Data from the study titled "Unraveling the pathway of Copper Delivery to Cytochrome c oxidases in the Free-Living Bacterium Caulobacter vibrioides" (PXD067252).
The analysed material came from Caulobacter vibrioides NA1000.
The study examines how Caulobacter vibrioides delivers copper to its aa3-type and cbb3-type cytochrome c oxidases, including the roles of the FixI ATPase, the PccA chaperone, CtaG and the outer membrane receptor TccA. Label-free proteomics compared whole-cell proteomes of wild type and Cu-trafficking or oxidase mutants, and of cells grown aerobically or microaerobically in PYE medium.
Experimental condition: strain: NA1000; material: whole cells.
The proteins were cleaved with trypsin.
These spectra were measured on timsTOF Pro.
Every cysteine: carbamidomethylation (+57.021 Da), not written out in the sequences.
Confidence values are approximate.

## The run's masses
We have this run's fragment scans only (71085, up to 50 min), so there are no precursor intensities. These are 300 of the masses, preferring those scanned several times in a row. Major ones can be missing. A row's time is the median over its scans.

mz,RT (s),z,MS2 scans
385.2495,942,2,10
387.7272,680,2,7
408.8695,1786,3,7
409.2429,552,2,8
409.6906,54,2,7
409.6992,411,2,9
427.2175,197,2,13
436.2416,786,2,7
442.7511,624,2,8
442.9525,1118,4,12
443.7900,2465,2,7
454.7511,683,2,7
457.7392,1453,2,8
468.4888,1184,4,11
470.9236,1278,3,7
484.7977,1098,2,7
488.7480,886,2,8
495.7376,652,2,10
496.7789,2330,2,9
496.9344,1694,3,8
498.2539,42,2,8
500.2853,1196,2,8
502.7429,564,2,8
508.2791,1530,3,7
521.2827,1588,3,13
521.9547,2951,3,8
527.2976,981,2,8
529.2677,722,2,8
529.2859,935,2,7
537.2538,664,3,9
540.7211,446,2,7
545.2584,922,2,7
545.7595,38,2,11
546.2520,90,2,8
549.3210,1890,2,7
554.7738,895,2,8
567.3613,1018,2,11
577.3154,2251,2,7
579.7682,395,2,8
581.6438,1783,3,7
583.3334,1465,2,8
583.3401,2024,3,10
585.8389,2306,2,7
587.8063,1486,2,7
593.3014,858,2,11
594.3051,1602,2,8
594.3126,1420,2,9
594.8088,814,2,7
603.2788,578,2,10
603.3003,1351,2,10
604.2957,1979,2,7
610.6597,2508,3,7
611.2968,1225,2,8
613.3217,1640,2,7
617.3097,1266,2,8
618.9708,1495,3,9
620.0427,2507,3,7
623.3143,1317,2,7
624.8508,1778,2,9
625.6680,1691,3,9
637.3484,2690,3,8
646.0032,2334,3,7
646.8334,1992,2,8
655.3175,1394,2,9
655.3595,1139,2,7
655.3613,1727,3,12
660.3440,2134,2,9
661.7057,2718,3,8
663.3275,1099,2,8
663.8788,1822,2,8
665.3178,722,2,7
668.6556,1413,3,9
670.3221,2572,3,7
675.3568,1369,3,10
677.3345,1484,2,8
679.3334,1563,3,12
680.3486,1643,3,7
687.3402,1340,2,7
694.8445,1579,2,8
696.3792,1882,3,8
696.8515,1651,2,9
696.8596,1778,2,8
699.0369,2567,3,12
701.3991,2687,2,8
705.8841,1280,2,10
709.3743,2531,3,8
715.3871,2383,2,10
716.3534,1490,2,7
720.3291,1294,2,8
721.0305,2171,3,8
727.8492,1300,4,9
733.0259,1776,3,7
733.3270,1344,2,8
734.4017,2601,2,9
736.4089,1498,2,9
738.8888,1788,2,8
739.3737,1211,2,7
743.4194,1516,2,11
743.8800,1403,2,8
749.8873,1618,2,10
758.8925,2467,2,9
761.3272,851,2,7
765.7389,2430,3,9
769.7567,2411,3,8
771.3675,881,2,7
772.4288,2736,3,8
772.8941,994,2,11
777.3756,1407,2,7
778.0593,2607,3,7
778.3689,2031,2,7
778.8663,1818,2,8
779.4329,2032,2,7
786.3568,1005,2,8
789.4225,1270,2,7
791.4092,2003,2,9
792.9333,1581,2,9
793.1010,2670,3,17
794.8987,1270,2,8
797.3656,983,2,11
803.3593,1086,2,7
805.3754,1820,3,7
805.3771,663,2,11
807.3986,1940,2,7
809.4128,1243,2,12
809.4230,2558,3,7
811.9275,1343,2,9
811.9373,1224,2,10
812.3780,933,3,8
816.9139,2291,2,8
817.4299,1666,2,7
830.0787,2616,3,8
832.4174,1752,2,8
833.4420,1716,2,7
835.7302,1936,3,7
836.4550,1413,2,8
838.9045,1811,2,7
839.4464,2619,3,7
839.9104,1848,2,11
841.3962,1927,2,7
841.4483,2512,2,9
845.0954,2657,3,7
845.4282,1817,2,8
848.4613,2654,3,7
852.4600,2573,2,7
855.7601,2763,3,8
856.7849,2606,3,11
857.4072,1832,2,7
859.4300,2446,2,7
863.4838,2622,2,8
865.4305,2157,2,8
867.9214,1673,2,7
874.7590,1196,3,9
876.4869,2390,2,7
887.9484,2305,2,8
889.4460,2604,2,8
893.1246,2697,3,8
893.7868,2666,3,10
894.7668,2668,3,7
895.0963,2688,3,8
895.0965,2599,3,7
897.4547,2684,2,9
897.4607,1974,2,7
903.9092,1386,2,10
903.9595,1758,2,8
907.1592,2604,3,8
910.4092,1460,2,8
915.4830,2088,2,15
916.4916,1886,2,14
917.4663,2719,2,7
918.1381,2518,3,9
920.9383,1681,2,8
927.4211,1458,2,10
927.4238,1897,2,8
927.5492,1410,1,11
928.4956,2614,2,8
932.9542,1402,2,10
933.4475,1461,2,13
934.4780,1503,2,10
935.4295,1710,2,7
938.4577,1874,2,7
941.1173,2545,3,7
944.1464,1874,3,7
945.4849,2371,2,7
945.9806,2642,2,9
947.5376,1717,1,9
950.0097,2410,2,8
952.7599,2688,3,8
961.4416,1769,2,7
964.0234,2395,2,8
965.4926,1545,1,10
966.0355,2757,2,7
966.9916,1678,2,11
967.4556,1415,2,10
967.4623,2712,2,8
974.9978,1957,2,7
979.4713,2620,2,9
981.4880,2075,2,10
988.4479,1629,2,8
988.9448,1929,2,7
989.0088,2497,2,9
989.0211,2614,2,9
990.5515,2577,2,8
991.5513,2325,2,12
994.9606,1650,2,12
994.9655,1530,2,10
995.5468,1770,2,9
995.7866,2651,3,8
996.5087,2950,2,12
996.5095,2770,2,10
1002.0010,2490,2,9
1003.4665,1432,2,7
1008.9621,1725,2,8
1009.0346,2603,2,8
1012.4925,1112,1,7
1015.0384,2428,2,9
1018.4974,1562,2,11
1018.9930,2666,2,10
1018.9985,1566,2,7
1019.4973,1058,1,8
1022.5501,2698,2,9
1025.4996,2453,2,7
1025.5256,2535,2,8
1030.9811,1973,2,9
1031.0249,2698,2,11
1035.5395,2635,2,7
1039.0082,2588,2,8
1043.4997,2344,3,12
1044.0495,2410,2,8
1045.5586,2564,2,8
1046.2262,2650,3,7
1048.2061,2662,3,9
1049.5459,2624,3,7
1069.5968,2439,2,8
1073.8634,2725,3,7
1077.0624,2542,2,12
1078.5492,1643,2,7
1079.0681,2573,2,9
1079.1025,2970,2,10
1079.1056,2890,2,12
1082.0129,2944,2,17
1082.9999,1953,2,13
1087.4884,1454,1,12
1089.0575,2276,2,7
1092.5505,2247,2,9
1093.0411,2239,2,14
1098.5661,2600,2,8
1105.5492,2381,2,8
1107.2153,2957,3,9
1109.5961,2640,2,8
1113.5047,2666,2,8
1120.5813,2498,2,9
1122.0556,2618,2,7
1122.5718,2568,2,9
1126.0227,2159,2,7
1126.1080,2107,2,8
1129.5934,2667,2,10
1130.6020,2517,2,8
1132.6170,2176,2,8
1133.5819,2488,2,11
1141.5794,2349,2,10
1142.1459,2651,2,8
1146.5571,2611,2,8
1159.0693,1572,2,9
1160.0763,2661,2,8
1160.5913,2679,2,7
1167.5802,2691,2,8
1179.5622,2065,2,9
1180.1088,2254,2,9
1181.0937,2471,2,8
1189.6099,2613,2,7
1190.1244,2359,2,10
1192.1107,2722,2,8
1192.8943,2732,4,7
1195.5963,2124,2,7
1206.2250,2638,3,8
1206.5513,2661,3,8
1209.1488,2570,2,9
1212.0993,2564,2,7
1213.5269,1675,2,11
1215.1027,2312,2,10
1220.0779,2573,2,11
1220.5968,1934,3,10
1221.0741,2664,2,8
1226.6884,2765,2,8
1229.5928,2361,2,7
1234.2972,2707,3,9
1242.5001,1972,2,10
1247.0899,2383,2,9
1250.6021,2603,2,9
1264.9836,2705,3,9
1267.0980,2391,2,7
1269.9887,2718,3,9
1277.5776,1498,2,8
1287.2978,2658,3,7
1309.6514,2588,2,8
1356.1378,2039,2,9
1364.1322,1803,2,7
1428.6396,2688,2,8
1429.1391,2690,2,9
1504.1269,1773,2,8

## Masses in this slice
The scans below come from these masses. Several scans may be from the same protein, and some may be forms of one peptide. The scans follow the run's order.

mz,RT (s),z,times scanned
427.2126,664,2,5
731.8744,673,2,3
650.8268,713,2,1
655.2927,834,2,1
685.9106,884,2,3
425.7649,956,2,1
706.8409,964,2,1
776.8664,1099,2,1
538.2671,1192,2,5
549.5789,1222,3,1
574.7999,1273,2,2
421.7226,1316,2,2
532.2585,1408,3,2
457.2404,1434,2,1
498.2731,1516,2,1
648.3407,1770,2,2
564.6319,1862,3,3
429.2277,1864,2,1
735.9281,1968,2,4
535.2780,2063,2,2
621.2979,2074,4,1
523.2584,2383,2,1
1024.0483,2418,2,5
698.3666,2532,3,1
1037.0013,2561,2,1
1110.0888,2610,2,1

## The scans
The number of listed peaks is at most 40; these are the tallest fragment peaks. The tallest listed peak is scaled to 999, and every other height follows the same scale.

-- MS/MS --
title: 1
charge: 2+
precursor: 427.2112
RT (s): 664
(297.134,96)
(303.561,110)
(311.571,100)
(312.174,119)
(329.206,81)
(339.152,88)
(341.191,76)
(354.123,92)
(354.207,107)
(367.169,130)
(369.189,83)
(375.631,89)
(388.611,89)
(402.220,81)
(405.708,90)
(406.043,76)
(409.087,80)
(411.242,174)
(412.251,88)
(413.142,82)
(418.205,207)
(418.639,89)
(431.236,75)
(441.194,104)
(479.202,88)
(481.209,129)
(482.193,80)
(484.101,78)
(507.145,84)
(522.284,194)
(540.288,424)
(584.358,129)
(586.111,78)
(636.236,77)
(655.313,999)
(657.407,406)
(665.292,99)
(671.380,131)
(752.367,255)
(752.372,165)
Ions assigned: 312.174 [y2 +HR] | 411.242 [y3 +V] | 540.288 [y4 +E] | 655.313 [y5 +D] | 752.367 [y6 +P] | 522.284 [y4-H2O] | 418.205 [precursor-H2O²⁺] | 441.194 [internal PDEV]
Best match: TPDEVHR
How sure: high, 99%
From: DUF885 domain-containing protein (CCNA_02093, A0A0H3C9R8)

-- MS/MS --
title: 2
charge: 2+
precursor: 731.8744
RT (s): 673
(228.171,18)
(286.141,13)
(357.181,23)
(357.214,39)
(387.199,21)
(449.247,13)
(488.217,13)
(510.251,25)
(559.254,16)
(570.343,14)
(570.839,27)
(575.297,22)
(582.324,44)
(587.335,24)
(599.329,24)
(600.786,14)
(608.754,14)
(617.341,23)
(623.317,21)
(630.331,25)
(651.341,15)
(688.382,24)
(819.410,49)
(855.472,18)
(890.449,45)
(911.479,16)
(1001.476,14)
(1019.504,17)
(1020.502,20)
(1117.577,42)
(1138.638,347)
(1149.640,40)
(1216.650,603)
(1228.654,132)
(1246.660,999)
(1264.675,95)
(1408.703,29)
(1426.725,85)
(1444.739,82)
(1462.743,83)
Ions assigned: none
Best match: unknown

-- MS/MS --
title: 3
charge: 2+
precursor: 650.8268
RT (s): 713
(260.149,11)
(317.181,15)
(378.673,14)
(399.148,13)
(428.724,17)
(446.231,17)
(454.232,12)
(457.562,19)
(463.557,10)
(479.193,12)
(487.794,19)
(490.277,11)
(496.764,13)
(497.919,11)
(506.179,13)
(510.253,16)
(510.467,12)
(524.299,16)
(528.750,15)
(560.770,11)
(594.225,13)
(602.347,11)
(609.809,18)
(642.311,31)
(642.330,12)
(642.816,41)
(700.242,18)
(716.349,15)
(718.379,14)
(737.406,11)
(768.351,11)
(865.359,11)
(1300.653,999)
Ions assigned: 716.349 [b7] | 454.232 [y4-NH3] | 260.149 [a2] | 642.311 [precursor-NH3²⁺] | 1300.653 [precursor] | 642.816 [precursor-NH3²⁺ iso1]
Best match: RMASAQANQPAR
How sure: low, 55%
From: Uncharacterized protein (CCNA_02295, A0A0H3C8Q2), if the peptide is right

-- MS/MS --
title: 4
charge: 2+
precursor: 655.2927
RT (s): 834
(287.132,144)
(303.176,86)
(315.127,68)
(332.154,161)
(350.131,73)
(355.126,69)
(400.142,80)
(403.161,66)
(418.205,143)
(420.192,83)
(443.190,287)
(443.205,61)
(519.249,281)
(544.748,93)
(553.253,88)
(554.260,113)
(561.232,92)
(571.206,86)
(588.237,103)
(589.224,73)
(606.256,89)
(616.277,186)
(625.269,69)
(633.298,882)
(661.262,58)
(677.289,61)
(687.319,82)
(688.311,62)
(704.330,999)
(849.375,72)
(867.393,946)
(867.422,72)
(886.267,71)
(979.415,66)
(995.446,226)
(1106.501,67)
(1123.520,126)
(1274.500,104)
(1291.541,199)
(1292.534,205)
Ions assigned: 303.176 [y3 +AGR] | 418.205 [y4 +D] | 519.249 [y5 +T] | 633.298 [y6 +N] | 704.330 [y7 +A] | 867.393 [y8 +Y] | 995.446 [y9 +Q] | 1123.520 [y10 +Q] | 315.127 [b3 +ADQ] | 443.190 [b4 +Q] | 606.256 [b5 +Y] | 677.289 [b6 +A] | 616.277 [y6-NH3] | 687.319 [y7-NH3] | 849.375 [y8-H2O] | 1106.501 [y10-NH3] | 553.253 [y10-H2O²⁺] | 588.237 [b5-H2O] | 589.224 [b5-NH3] | 287.132 [a3]
Best match: ADQQYANTDAGR
How sure: high, 99%
From: DUF885 domain-containing protein (CCNA_02093, A0A0H3C9R8)

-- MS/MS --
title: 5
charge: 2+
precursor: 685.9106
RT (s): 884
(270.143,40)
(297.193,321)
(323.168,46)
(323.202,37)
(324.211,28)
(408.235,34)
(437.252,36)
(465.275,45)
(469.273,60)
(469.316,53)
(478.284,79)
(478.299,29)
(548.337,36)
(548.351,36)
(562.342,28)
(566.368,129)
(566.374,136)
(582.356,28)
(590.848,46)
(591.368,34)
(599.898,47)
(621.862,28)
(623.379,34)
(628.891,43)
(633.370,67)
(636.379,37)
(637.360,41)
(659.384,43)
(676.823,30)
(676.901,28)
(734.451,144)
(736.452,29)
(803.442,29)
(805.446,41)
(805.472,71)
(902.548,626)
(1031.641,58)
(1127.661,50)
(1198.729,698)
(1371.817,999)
Ions assigned: 469.316 [y4] | 566.368 [y5 +P] | 734.451 [y7 +PA] | 902.548 [y9 +PA] | 1198.729 [y12 +PAK] | 270.143 [b3 +TAP] | 469.273 [b5 +AK] | 637.360 [b7 +PA] | 805.446 [b9 +PA] | 1127.661 [b12 +PPK] | 323.168 [b4-H2O] | 676.901 [precursor-H2O²⁺] | 297.193 [internal PAK]
Best match: TAPAKPAPAPPKPK
How sure: high, 99%
From: Uncharacterized protein (CCNA_02219, A0A0H3C9A3)

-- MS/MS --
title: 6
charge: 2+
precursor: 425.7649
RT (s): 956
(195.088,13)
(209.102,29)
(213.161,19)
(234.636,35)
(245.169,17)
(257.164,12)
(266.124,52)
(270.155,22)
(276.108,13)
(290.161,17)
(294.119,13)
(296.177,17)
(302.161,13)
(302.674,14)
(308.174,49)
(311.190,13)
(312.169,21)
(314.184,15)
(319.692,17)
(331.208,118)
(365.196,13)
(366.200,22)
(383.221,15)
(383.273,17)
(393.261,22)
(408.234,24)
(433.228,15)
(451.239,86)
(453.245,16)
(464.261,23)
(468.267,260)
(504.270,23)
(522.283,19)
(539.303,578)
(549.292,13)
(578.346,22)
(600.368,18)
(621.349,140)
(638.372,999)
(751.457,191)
Ions assigned: 331.208 [y3 +GVR] | 468.267 [y4 +H] | 234.636 [y4²⁺] | 539.303 [y5 +A] | 270.155 [y5²⁺] | 638.372 [y6 +V] | 319.692 [y6²⁺] | 751.457 [y7 +I] | 213.161 [b2 +VI] | 257.164 [y2-NH3] | 314.184 [y3-NH3] | 451.239 [y4-NH3] | 522.283 [y5-NH3] | 621.349 [y6-NH3] | 195.088 [internal HG] | 209.102 [internal AH] | 266.124 [internal AHG] | 308.174 [internal VAH]
Best match: VIVAHGVR
How sure: high, 99%
From: ferredoxin--NADP(+) reductase (CCNA_03314, A0A0H3CCT2)

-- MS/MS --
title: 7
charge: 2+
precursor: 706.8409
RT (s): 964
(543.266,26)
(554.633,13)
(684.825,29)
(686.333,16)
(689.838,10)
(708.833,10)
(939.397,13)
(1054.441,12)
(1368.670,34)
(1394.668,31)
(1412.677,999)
Ions assigned: 543.266 [y9²⁺] | 1054.441 [b9] | 1412.677 [precursor]
Best match: TPEPERDNDAIR
How sure: low, 60%
From: Glutathione S-transferase (CCNA_02730, A0A0H3CBD5), if the peptide is right

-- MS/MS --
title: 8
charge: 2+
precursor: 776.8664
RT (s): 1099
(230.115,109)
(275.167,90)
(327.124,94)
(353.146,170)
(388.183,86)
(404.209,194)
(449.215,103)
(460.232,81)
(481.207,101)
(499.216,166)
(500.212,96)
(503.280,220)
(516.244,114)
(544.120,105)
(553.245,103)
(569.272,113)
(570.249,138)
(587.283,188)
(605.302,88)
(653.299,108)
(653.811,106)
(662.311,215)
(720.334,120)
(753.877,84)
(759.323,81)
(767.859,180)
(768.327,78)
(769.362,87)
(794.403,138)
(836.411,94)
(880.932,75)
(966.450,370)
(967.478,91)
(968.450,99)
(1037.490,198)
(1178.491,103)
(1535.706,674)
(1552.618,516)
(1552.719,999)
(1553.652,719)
Ions assigned: 275.167 [y3 +GAK] | 404.209 [y4 +E] | 503.280 [y5 +V] | 794.403 [y7 +YQ] | 966.450 [y9 +GD] | 1037.490 [y10 +A] | 662.311 [y13²⁺ +TGQ] | 230.115 [b2 +QT] | 388.183 [b4 +TG] | 516.244 [b5 +Q] | 587.283 [b6 +A] | 759.323 [b8 +GD] | 653.299 [y13-H2O²⁺] | 499.216 [b5-NH3] | 569.272 [b6-H2O] | 570.249 [b6-NH3] | 767.859 [precursor-H2O²⁺] | 1552.719 [precursor]
Best match: QTTGQAGDYQVEGAK
How sure: high, 99%
From: Acetyl-coenzyme A synthetase (CCNA_03209, A0A0H3CCN3)

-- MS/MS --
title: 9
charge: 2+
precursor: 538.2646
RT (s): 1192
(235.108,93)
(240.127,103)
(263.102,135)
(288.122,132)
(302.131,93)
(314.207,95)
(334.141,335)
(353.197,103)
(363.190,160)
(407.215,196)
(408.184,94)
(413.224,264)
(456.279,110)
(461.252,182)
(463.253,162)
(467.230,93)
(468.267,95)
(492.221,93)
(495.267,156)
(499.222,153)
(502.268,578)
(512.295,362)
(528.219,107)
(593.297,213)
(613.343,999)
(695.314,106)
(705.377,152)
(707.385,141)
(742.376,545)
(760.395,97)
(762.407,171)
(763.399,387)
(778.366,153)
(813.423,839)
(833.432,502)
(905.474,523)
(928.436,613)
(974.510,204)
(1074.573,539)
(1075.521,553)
Ions assigned: 413.224 [y3 +THR] | 512.295 [y4 +V] | 613.343 [y5 +T] | 742.376 [y6 +E] | 813.423 [y7 +A] | 407.215 [y7²⁺] | 928.436 [y8 +D] | 263.102 [b2 +FD] | 334.141 [b3 +A] | 495.267 [y4-NH3] | 235.108 [a2] | 1075.521 [precursor]
Best match: FDAETVTHR
How sure: high, 99%
From: S-adenosylmethionine-dependent methyltransferase (CCNA_00065, A0A0H3C5V4)

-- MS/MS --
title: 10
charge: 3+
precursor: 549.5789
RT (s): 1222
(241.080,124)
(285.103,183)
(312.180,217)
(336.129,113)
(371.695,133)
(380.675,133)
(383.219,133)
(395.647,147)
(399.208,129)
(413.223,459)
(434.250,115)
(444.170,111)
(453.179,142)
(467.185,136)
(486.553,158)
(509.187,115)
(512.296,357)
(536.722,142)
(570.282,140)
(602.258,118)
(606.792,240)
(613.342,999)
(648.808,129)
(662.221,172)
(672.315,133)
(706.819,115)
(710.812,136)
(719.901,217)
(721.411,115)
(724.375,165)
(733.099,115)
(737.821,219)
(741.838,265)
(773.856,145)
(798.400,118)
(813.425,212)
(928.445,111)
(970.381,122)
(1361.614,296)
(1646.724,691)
Against scan 9, the neutral mass is about 571.20 Da heavier. The peaks in common include that scan's y3, y4, y5, y7 and y8.
Ions assigned: 312.180 [y2 +HR] | 413.223 [y3 +T] | 512.296 [y4 +V] | 613.342 [y5 +T] | 371.695 [y6²⁺ +E] | 813.425 [y7 +A] | 928.445 [y8 +D] | 606.792 [y10²⁺ +HF] | 737.821 [y12²⁺ +DM(ox)] | 453.179 [b8²⁺] | 724.375 [y6-H2O] | 444.170 [b8-H2O²⁺] | 1646.724 [precursor] | 285.103 [internal M(ox)H]
Best match: TADM(ox)HFDAETVTHR
How sure: high, 99%
From: S-adenosylmethionine-dependent methyltransferase (CCNA_00065, A0A0H3C5V4)

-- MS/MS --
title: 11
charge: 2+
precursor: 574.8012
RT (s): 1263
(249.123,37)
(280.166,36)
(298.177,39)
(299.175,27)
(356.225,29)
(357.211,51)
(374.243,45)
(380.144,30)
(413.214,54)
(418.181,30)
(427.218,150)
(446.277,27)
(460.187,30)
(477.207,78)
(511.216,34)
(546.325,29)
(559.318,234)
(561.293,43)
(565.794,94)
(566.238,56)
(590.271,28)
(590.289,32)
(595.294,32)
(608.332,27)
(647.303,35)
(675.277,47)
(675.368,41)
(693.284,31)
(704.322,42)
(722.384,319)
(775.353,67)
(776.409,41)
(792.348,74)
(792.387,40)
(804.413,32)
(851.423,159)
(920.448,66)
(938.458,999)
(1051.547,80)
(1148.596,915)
Ions assigned: 374.243 [y3 +QVK] | 559.318 [y6 +GGA] | 280.166 [y6²⁺] | 722.384 [y7 +Y] | 851.423 [y8 +E] | 938.458 [y9 +S] | 1051.547 [y10 +I] | 298.177 [b3 +PIS] | 427.218 [b4 +E] | 590.289 [b5 +Y] | 647.303 [b6 +G] | 704.322 [b7 +G] | 775.353 [b8 +A] | 357.211 [y3-NH3] | 920.448 [y9-H2O] | 565.794 [precursor-H2O²⁺] | 1148.596 [precursor] | 380.144 [internal SEY]
Best match: PISEYGGAQVK
How sure: high, 99%
From: Uncharacterized protein (CCNA_02219, A0A0H3C9A3)

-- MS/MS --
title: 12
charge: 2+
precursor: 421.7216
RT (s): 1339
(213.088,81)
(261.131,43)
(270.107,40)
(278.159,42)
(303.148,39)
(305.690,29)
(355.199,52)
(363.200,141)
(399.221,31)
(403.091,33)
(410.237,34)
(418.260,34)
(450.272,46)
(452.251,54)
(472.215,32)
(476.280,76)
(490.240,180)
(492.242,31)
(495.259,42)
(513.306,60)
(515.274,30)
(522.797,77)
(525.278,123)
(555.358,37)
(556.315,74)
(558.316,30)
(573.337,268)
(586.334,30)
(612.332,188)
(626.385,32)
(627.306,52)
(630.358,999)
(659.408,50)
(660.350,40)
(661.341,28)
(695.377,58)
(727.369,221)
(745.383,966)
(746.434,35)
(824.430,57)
Ions assigned: 363.200 [y3 +TSR] | 476.280 [y4 +L] | 573.337 [y5 +P] | 630.358 [y6 +G] | 745.383 [y7 +D] | 213.088 [b2 +PD] | 270.107 [b3 +G] | 556.315 [y5-NH3] | 727.369 [y7-H2O] | 399.221 [internal PLTS]
Best match: PDGPLTSR
How sure: high, 99%
From: ferredoxin--NADP(+) reductase (CCNA_03314, A0A0H3CCT2)

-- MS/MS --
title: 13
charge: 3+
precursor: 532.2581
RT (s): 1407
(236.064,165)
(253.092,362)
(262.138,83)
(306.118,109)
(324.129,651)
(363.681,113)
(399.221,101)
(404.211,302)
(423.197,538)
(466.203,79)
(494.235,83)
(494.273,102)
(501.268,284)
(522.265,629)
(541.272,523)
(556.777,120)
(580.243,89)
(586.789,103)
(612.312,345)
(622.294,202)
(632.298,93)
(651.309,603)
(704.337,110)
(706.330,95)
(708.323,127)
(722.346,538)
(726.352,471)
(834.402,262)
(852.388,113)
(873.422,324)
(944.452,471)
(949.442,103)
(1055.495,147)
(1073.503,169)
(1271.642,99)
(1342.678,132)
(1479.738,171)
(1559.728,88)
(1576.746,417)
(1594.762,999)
Ions assigned: 262.138 [y2 +DK] | 404.211 [y4 +AA] | 541.272 [y5 +H] | 612.312 [y6 +A] | 726.352 [y7 +N] | 363.681 [y7²⁺] | 873.422 [y8 +F] | 944.452 [y9 +A] | 1073.503 [y10 +E] | 586.789 [y11²⁺ +V] | 1271.642 [y12 +V] | 1342.678 [y13 +A] | 1479.738 [y14 +H] | 253.092 [b2 +DH] | 324.129 [b3 +A] | 423.197 [b4 +V] | 522.265 [b5 +V] | 651.309 [b6 +E] | 722.346 [b7 +A] | 1055.495 [y10-H2O] | 306.118 [b3-H2O] | 704.337 [b7-H2O] | 494.273 [a5] | 1594.762 [precursor] | 399.221 [internal AVVE]
Best match: DHAVVEAFNAHAADK
How sure: high, 99%
From: S-adenosylmethionine-dependent methyltransferase (CCNA_00065, A0A0H3C5V4)

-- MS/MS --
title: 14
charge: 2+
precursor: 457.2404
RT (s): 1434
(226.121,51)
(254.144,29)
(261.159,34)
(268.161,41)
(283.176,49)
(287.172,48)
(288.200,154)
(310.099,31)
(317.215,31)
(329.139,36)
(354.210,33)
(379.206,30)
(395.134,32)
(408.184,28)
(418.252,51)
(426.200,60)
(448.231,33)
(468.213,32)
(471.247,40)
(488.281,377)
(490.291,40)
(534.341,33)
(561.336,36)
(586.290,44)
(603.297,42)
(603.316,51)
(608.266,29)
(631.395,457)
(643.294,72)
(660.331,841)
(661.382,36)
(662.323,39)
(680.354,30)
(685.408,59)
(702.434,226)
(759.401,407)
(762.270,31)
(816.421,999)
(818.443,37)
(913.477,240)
Ions assigned: 288.200 [y2 +LR] | 488.281 [y4 +AE] | 603.316 [y5 +D] | 660.331 [y6 +G] | 759.401 [y7 +V] | 816.421 [y8 +G] | 426.200 [b5] | 586.290 [y5-NH3] | 643.294 [y6-NH3] | 408.184 [b5-H2O] | 608.266 [b7-H2O] | 448.231 [precursor-H2O²⁺] | 913.477 [precursor]
Best match: PGVGDAELR
How sure: high, 99%
From: DUF885 domain-containing protein (CCNA_02093, A0A0H3C9R8)

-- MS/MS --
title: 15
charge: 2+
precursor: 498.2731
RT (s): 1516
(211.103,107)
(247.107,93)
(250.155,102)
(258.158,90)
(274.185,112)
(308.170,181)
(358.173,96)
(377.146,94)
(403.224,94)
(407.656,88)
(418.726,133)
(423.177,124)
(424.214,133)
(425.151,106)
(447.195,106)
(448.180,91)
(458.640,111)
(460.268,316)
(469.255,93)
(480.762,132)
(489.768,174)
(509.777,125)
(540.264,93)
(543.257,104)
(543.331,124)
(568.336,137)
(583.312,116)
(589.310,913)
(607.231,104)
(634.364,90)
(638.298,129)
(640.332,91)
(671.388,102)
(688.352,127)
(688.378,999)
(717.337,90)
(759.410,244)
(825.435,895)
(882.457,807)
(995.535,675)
Ions assigned: 274.185 [y2 +VR] | 460.268 [y3 +W] | 589.310 [y4 +E] | 688.378 [y5 +V] | 825.435 [y6 +H] | 882.457 [y7 +G] | 308.170 [b3 +IGH] | 995.535 [precursor]
Best match: IGHVEWVR
How sure: high, 99%
From: DUF885 domain-containing protein (CCNA_02093, A0A0H3C9R8)

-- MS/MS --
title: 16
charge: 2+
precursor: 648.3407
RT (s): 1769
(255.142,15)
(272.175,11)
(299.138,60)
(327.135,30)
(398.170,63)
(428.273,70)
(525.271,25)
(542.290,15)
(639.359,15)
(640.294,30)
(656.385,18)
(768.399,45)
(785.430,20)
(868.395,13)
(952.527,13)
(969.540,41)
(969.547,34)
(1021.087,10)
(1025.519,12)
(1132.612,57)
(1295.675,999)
Ions assigned: 272.175 [y2 +PR] | 428.273 [y3 +R] | 656.385 [y5 +ID] | 785.430 [y6 +E] | 969.547 [y8 +AL] | 1132.612 [y9 +Y] | 327.135 [b2 +YY] | 398.170 [b3 +A] | 640.294 [b5 +LE] | 868.395 [b7 +ID] | 255.142 [y2-NH3] | 639.359 [y5-NH3] | 768.399 [y6-NH3] | 952.527 [y8-NH3] | 299.138 [a2] | 1295.675 [precursor]
Best match: YYALEIDRPR
How sure: high, 99%
From: Glutathione S-transferase (CCNA_02730, A0A0H3CBD5)

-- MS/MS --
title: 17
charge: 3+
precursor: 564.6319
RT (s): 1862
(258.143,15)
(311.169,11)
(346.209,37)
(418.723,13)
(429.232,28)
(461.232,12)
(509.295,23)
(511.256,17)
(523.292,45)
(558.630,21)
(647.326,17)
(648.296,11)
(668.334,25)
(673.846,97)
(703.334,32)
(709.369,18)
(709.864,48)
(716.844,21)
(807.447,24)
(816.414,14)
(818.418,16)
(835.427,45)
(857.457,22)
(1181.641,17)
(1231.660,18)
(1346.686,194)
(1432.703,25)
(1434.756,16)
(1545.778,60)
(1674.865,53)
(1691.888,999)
Ions assigned: 346.209 [y3 +AQK] | 461.232 [y4 +D] | 647.326 [y5 +W] | 857.457 [y7 +PL] | 429.232 [y7²⁺] | 1181.641 [y10 +RPA] | 511.256 [b5] | 835.427 [b8 +RPA] | 523.292 [b10²⁺ +PL] | 1231.660 [b11 +W] | 1346.686 [b12 +D] | 673.846 [b12²⁺] | 709.369 [b13²⁺ +A] | 1545.778 [b14 +Q] | 258.143 [y2-NH3] | 818.418 [b8-NH3] | 807.447 [a8] | 558.630 [precursor-H2O³⁺] | 1691.888 [precursor]
Best match: QGT(-h2o)LERPAPLWDAQK
How sure: low, 55%
Could also be: QGTLE(-h2o)RPAPLWDAQK [very low, 25%]
Same sequence; the site is what is uncertain.
From: Uncharacterized protein (CCNA_02295, A0A0H3C8Q2)

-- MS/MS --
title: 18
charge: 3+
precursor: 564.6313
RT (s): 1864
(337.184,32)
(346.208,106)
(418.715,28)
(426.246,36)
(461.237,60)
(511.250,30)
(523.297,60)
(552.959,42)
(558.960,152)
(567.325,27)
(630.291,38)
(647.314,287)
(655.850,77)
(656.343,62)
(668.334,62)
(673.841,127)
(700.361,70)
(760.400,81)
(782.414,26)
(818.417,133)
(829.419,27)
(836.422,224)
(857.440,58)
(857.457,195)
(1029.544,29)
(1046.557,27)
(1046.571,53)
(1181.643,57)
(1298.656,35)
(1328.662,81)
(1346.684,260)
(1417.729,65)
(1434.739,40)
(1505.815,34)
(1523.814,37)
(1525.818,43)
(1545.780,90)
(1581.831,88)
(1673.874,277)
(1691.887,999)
Ions assigned: 346.208 [y3 +AQK] | 461.237 [y4 +D] | 647.314 [y5 +W] | 760.400 [y6 +L] | 857.457 [y7 +P] | 1181.643 [y10 +RPA] | 655.850 [y11²⁺ +E] | 782.414 [y14²⁺ +GT(-h2o)L] | 511.250 [b5] | 523.297 [b10²⁺] | 1346.684 [b12 +WD] | 673.841 [b12²⁺] | 1417.729 [b13 +A] | 1545.780 [b14 +Q] | 630.291 [y5-NH3] | 818.417 [b8-NH3] | 1328.662 [b12-H2O] | 700.361 [b13-H2O²⁺] | 558.960 [precursor-NH3³⁺] | 1691.887 [precursor]
Best match: QGT(-h2o)LERPAPLWDAQK
How sure: medium, 80%
From: Uncharacterized protein (CCNA_02295, A0A0H3C8Q2), if the peptide is right

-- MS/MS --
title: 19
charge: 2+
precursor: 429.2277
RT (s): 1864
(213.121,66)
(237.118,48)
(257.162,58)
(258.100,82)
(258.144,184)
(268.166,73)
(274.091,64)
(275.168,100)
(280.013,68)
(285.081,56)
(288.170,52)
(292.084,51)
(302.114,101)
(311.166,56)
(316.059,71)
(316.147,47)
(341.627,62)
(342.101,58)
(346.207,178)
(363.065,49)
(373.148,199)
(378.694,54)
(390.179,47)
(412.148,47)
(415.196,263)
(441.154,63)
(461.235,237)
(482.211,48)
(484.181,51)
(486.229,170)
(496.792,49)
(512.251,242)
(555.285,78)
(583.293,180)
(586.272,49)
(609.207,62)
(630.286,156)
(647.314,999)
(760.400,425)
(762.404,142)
Ions assigned: 275.168 [y2 +QK] | 346.207 [y3 +A] | 461.235 [y4 +D] | 647.314 [y5 +W] | 760.400 [y6 +L] | 512.251 [b4] | 583.293 [b5 +A] | 257.162 [y2-H2O] | 258.144 [y2-NH3] | 630.286 [y5-NH3] | 302.114 [internal WD] | 373.148 [internal WDA] | 415.196 [internal LWD]
Best match: PLWDAQK
How sure: high, 99%
From: Uncharacterized protein (CCNA_02295, A0A0H3C8Q2)

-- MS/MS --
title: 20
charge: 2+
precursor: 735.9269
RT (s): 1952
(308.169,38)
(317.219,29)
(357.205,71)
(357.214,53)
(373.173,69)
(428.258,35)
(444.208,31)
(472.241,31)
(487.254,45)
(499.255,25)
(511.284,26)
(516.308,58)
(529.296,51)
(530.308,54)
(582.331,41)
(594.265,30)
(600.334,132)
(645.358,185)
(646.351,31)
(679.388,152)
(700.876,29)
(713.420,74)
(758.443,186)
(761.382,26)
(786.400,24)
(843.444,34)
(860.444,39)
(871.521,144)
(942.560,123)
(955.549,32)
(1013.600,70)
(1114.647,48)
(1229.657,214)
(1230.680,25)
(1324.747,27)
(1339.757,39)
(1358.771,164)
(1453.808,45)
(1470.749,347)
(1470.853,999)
Ions assigned: 317.219 [y3 +GLK] | 516.308 [y5 +AQ] | 645.358 [y6 +E] | 758.443 [y7 +L] | 871.521 [y8 +L] | 942.560 [y9 +A] | 1013.600 [y10 +A] | 1114.647 [y11 +T] | 1229.657 [y12 +D] | 679.388 [y13²⁺ +K] | 357.214 [b3 +IKD] | 529.296 [b5 +TA] | 600.334 [b6 +A] | 713.420 [b7 +L] | 955.549 [b9 +LE] | 1324.747 [b13] | 428.258 [y4-NH3] | 1339.757 [y13-H2O] | 511.284 [b5-H2O] | 582.331 [b6-H2O] | 1470.853 [precursor]
Best match: IKDTAALLEAQGLK
How sure: high, 99%
From: ferredoxin--NADP(+) reductase (CCNA_03314, A0A0H3CCT2)

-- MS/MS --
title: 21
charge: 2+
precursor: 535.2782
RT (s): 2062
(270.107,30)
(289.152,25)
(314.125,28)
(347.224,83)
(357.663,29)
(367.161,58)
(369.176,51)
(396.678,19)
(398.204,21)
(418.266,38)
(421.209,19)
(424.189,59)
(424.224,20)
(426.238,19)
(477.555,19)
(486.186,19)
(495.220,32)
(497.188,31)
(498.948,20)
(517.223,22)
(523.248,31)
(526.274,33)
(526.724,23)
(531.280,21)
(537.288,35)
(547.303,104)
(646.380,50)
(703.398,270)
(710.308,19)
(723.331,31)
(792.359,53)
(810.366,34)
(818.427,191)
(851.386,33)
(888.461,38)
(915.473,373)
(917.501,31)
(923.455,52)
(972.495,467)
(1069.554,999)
Ions assigned: 347.224 [y3 +SLK] | 418.266 [y4 +A] | 547.303 [y5 +E] | 646.380 [y6 +V] | 703.398 [y7 +G] | 818.427 [y8 +D] | 915.473 [y9 +P] | 972.495 [y10 +G] | 367.161 [b4] | 424.189 [b5 +G] | 523.248 [b6 +V] | 723.331 [b8 +EA] | 810.366 [b9 +S] | 923.455 [b10 +L] | 792.359 [b9-H2O] | 526.274 [precursor-H2O²⁺] | 1069.554 [precursor] | 270.107 [internal GPD] | 369.176 [internal PDGV]
Best match: PGPDGVEASLK
How sure: high, 99%
From: Uncharacterized protein (CCNA_02219, A0A0H3C9A3)

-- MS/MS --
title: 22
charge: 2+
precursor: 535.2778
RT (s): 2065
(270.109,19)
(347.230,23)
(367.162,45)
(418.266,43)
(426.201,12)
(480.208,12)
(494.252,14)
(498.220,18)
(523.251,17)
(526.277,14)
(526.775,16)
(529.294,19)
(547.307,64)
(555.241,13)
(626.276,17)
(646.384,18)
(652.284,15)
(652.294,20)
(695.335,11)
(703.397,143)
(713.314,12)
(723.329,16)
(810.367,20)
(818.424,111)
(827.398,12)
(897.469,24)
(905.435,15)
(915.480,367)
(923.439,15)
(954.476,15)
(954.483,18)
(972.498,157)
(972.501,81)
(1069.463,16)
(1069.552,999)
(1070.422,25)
The same precursor as scan 21 and at about the same time. Shared peaks include that scan's y3, y4, y5, y6, y7, y8, y9 and y10.
Ions assigned: 347.230 [y3 +SLK] | 418.266 [y4 +A] | 547.307 [y5 +E] | 646.384 [y6 +V] | 703.397 [y7 +G] | 818.424 [y8 +D] | 915.480 [y9 +P] | 972.501 [y10 +G] | 367.162 [b4] | 523.251 [b6 +GV] | 652.294 [b7 +E] | 723.329 [b8 +A] | 810.367 [b9 +S] | 923.439 [b10 +L] | 529.294 [y5-H2O] | 897.469 [y9-H2O] | 954.483 [y10-H2O] | 905.435 [b10-H2O] | 695.335 [a8] | 526.277 [precursor-H2O²⁺] | 1069.552 [precursor] | 270.109 [internal GPD] | 498.220 [internal PDGVE] | 526.775 [precursor-H2O²⁺ iso1]
Best match: PGPDGVEASLK
How sure: high, 99%
From: Uncharacterized protein (CCNA_02219, A0A0H3C9A3)

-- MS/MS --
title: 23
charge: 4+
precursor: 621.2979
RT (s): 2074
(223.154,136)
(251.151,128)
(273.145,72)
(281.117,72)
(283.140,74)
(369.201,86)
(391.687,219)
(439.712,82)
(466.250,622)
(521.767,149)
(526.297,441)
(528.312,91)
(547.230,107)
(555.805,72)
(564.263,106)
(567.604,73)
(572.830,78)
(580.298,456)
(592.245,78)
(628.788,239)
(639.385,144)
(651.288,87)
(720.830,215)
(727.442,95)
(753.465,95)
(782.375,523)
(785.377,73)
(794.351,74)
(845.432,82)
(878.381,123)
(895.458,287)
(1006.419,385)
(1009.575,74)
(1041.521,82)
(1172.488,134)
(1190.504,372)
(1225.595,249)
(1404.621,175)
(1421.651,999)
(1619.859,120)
Ions assigned: 369.201 [y3 +HGR] | 466.250 [y4 +P] | 580.298 [y5 +N] | 782.375 [y7 +AM] | 391.687 [y7²⁺] | 895.458 [y8 +L] | 521.767 [y9²⁺ +F] | 251.151 [b2 +HI] | 785.377 [b8] | 564.263 [b12²⁺] | 628.788 [b13²⁺ +E] | 720.830 [b15²⁺ +PS] | 794.351 [b16²⁺ +F] | 567.604 [b17³⁺ +L] | 439.712 [y8-NH3²⁺] | 223.154 [a2] | 283.140 [internal PAGG]
Best match: HIPAGGDHGGLDEPSFLAMNPHGR
How sure: fairly high, 90%
From: Glutathione S-transferase (CCNA_02730, A0A0H3CBD5)

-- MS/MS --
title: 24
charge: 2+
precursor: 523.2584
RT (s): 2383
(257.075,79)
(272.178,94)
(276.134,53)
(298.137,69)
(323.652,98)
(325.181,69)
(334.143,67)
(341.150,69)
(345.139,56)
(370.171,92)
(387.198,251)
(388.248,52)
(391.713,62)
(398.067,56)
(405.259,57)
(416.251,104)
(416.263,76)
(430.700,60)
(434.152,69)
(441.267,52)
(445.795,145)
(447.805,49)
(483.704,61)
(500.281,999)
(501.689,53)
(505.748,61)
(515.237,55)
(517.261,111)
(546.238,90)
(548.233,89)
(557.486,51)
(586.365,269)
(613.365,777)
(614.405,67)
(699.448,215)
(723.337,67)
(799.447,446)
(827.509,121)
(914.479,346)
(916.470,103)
Ions assigned: 387.198 [y3 +PDR] | 500.281 [y4 +L] | 613.365 [y5 +L] | 799.447 [y6 +W] | 914.479 [y7 +D] | 546.238 [b4] | 370.171 [y3-NH3] | 391.713 [y6-NH3²⁺]
Best match: MDWLLPDR
How sure: high, 99%
From: S-adenosylmethionine-dependent methyltransferase (CCNA_00065, A0A0H3C5V4)

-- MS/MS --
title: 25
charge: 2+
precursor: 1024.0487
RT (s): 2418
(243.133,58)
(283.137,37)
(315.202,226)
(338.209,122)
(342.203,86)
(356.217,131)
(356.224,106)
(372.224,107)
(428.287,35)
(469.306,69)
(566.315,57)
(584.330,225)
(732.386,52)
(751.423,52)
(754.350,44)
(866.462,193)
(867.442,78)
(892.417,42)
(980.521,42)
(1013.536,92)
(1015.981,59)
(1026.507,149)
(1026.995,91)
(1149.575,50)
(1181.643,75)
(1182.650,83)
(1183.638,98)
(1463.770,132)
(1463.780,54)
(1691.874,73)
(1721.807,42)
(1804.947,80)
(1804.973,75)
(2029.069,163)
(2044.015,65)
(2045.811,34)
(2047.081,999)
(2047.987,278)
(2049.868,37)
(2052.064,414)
Ions assigned: 315.202 [y3 +PAK] | 428.287 [y4 +I] | 1013.536 [y10] | 1181.643 [y12 +PA] | 1463.770 [y15 +PAN] | 732.386 [y15²⁺] | 1691.874 [y17 +ID] | 1804.973 [y18 +I] | 243.133 [b2 +EI] | 356.217 [b3 +I] | 469.306 [b4 +I] | 584.330 [b5 +D] | 866.462 [b8 +PAN] | 338.209 [b3-H2O] | 566.315 [b5-H2O] | 2047.081 [precursor] | 342.203 [internal IID] | 1182.650 [y12 iso1]
Best match: EIIIDPANPAPCAGSLIPAK
How sure: fairly high, 90%
From: Uncharacterized protein (CCNA_02219, A0A0H3C9A3)

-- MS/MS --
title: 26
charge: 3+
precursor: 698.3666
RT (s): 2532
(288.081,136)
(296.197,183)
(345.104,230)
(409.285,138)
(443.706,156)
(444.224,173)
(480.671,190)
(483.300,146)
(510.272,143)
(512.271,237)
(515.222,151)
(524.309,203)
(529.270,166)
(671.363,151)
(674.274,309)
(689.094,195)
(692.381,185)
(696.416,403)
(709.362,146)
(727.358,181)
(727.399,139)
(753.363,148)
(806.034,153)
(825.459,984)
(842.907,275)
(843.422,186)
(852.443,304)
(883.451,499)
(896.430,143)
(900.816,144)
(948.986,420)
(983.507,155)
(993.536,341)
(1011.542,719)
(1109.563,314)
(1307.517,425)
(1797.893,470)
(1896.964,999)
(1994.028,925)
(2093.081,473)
Ions assigned: 696.416 [y6] | 825.459 [y7 +E] | 1011.542 [y8 +W] | 842.907 [y15²⁺] | 1797.893 [y16 +I] | 1896.964 [y17 +V] | 948.986 [y17²⁺] | 1994.028 [y18 +P] | 296.197 [b3 +VPV] | 409.285 [b4 +I] | 524.309 [b5 +D] | 852.443 [b9] | 993.536 [y8-H2O] | 2093.081 [precursor] | 288.081 [internal DDG] | 345.104 [internal DDGG]
Best match: VPVIDDGGVMVWESHAILR
How sure: high, 99%
From: Glutathione S-transferase (CCNA_02730, A0A0H3CBD5)

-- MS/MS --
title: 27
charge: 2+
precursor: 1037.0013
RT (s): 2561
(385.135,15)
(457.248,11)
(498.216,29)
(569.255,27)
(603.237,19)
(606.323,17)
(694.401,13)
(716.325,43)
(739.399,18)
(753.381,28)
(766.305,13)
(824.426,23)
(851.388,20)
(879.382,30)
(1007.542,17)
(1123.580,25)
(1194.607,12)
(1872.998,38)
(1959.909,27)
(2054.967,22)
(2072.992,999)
Ions assigned: 606.323 [y5] | 753.381 [y6 +F] | 824.426 [y7 +A] | 1123.580 [y10 +DAL] | 1194.607 [y11 +A] | 1959.909 [y18] | 498.216 [b5] | 569.255 [b6 +A] | 716.325 [b7 +F] | 879.382 [b8 +Y] | 851.388 [a8] | 2072.992 [precursor]
Best match: LPDGDAFYADALAFQTTTR
How sure: high, 99%
From: DUF885 domain-containing protein (CCNA_02093, A0A0H3C9R8)

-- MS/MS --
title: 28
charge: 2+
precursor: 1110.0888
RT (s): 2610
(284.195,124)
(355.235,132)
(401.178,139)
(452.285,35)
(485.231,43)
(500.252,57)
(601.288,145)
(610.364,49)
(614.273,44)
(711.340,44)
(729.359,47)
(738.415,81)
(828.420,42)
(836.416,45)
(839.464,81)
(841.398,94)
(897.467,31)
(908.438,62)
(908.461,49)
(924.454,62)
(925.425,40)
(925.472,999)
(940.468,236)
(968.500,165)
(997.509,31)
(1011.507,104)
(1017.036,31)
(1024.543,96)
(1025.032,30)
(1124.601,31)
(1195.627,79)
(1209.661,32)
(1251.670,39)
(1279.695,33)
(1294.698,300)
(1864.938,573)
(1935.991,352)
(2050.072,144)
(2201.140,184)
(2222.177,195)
Ions assigned: none
Best match: unassigned

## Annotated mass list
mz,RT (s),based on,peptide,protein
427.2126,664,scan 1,TPDEVHR,DUF885 domain-containing protein (A0A0H3C9R8)
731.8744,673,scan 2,unknown,-
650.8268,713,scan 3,RMASAQANQPAR (uncertain),"Uncharacterized protein (A0A0H3C8Q2), if the peptide is right"
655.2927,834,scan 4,ADQQYANTDAGR,DUF885 domain-containing protein (A0A0H3C9R8)
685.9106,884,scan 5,TAPAKPAPAPPKPK,Uncharacterized protein (A0A0H3C9A3)
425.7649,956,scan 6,VIVAHGVR,ferredoxin--NADP(+) reductase (A0A0H3CCT2)
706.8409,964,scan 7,TPEPERDNDAIR (uncertain),"Glutathione S-transferase (A0A0H3CBD5), if the peptide is right"
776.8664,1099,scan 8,QTTGQAGDYQVEGAK,Acetyl-coenzyme A synthetase (A0A0H3CCN3)
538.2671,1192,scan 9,FDAETVTHR,S-adenosylmethionine-dependent methyltransferase (A0A0H3C5V4)
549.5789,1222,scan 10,TADM(ox)HFDAETVTHR,S-adenosylmethionine-dependent methyltransferase (A0A0H3C5V4)
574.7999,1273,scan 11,PISEYGGAQVK,Uncharacterized protein (A0A0H3C9A3)
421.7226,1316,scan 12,PDGPLTSR,ferredoxin--NADP(+) reductase (A0A0H3CCT2)
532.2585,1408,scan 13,DHAVVEAFNAHAADK,S-adenosylmethionine-dependent methyltransferase (A0A0H3C5V4)
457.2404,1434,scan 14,PGVGDAELR,DUF885 domain-containing protein (A0A0H3C9R8)
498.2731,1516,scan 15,IGHVEWVR,DUF885 domain-containing protein (A0A0H3C9R8)
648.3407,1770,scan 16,YYALEIDRPR,Glutathione S-transferase (A0A0H3CBD5)
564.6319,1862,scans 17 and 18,QGT(-h2o)LERPAPLWDAQK (uncertain),"Uncharacterized protein (A0A0H3C8Q2), if the peptide is right"
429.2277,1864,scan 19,PLWDAQK,Uncharacterized protein (A0A0H3C8Q2)
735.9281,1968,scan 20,IKDTAALLEAQGLK,ferredoxin--NADP(+) reductase (A0A0H3CCT2)
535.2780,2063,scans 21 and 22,PGPDGVEASLK,Uncharacterized protein (A0A0H3C9A3)
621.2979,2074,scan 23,HIPAGGDHGGLDEPSFLAMNPHGR,Glutathione S-transferase (A0A0H3CBD5)
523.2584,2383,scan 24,MDWLLPDR,S-adenosylmethionine-dependent methyltransferase (A0A0H3C5V4)
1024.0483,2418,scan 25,EIIIDPANPAPCAGSLIPAK,Uncharacterized protein (A0A0H3C9A3)
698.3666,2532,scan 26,VPVIDDGGVMVWESHAILR,Glutathione S-transferase (A0A0H3CBD5)
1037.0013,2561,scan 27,LPDGDAFYADALAFQTTTR,DUF885 domain-containing protein (A0A0H3C9R8)
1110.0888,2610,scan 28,unknown,-

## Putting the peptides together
- Scans 1, 4, 14, 15 and 27: 5 peptides of DUF885 domain-containing protein (CCNA_02093, A0A0H3C9R8). These scans cover residues 33-41, 288-306, 308-314, 352-363 and 566-573 of its 615 residues.
- Scans 5, 11, 21, 22 and 25: 4 peptides of Uncharacterized protein (CCNA_02219, A0A0H3C9A3). These scans cover residues 63-73, 103-113, 205-218 and 231-250 of its 262 residues.
- Scans 6, 12 and 20: 3 peptides of ferredoxin--NADP(+) reductase (CCNA_03314, A0A0H3CCT2). These scans cover residues 124-131, 190-197 and 279-292 of its 310 residues.
- Scans 9, 10, 13 and 24: 4 peptides of S-adenosylmethionine-dependent methyltransferase (CCNA_00065, A0A0H3C5V4). These scans cover residues 2-15, 45-59 and 108-115 of its 257 residues.
- Scans 16, 23 and 26: 3 peptides of Glutathione S-transferase (CCNA_02730, A0A0H3CBD5). These scans cover residues 29-71 and 172-181 of its 215 residues. Scan 7 may belong here too.
- Scans 17 and 19: 2 peptides of Uncharacterized protein (CCNA_02295, A0A0H3C8Q2). These scans cover residues 29-43 of its 106 residues. Scans 3 and 18 may belong here too.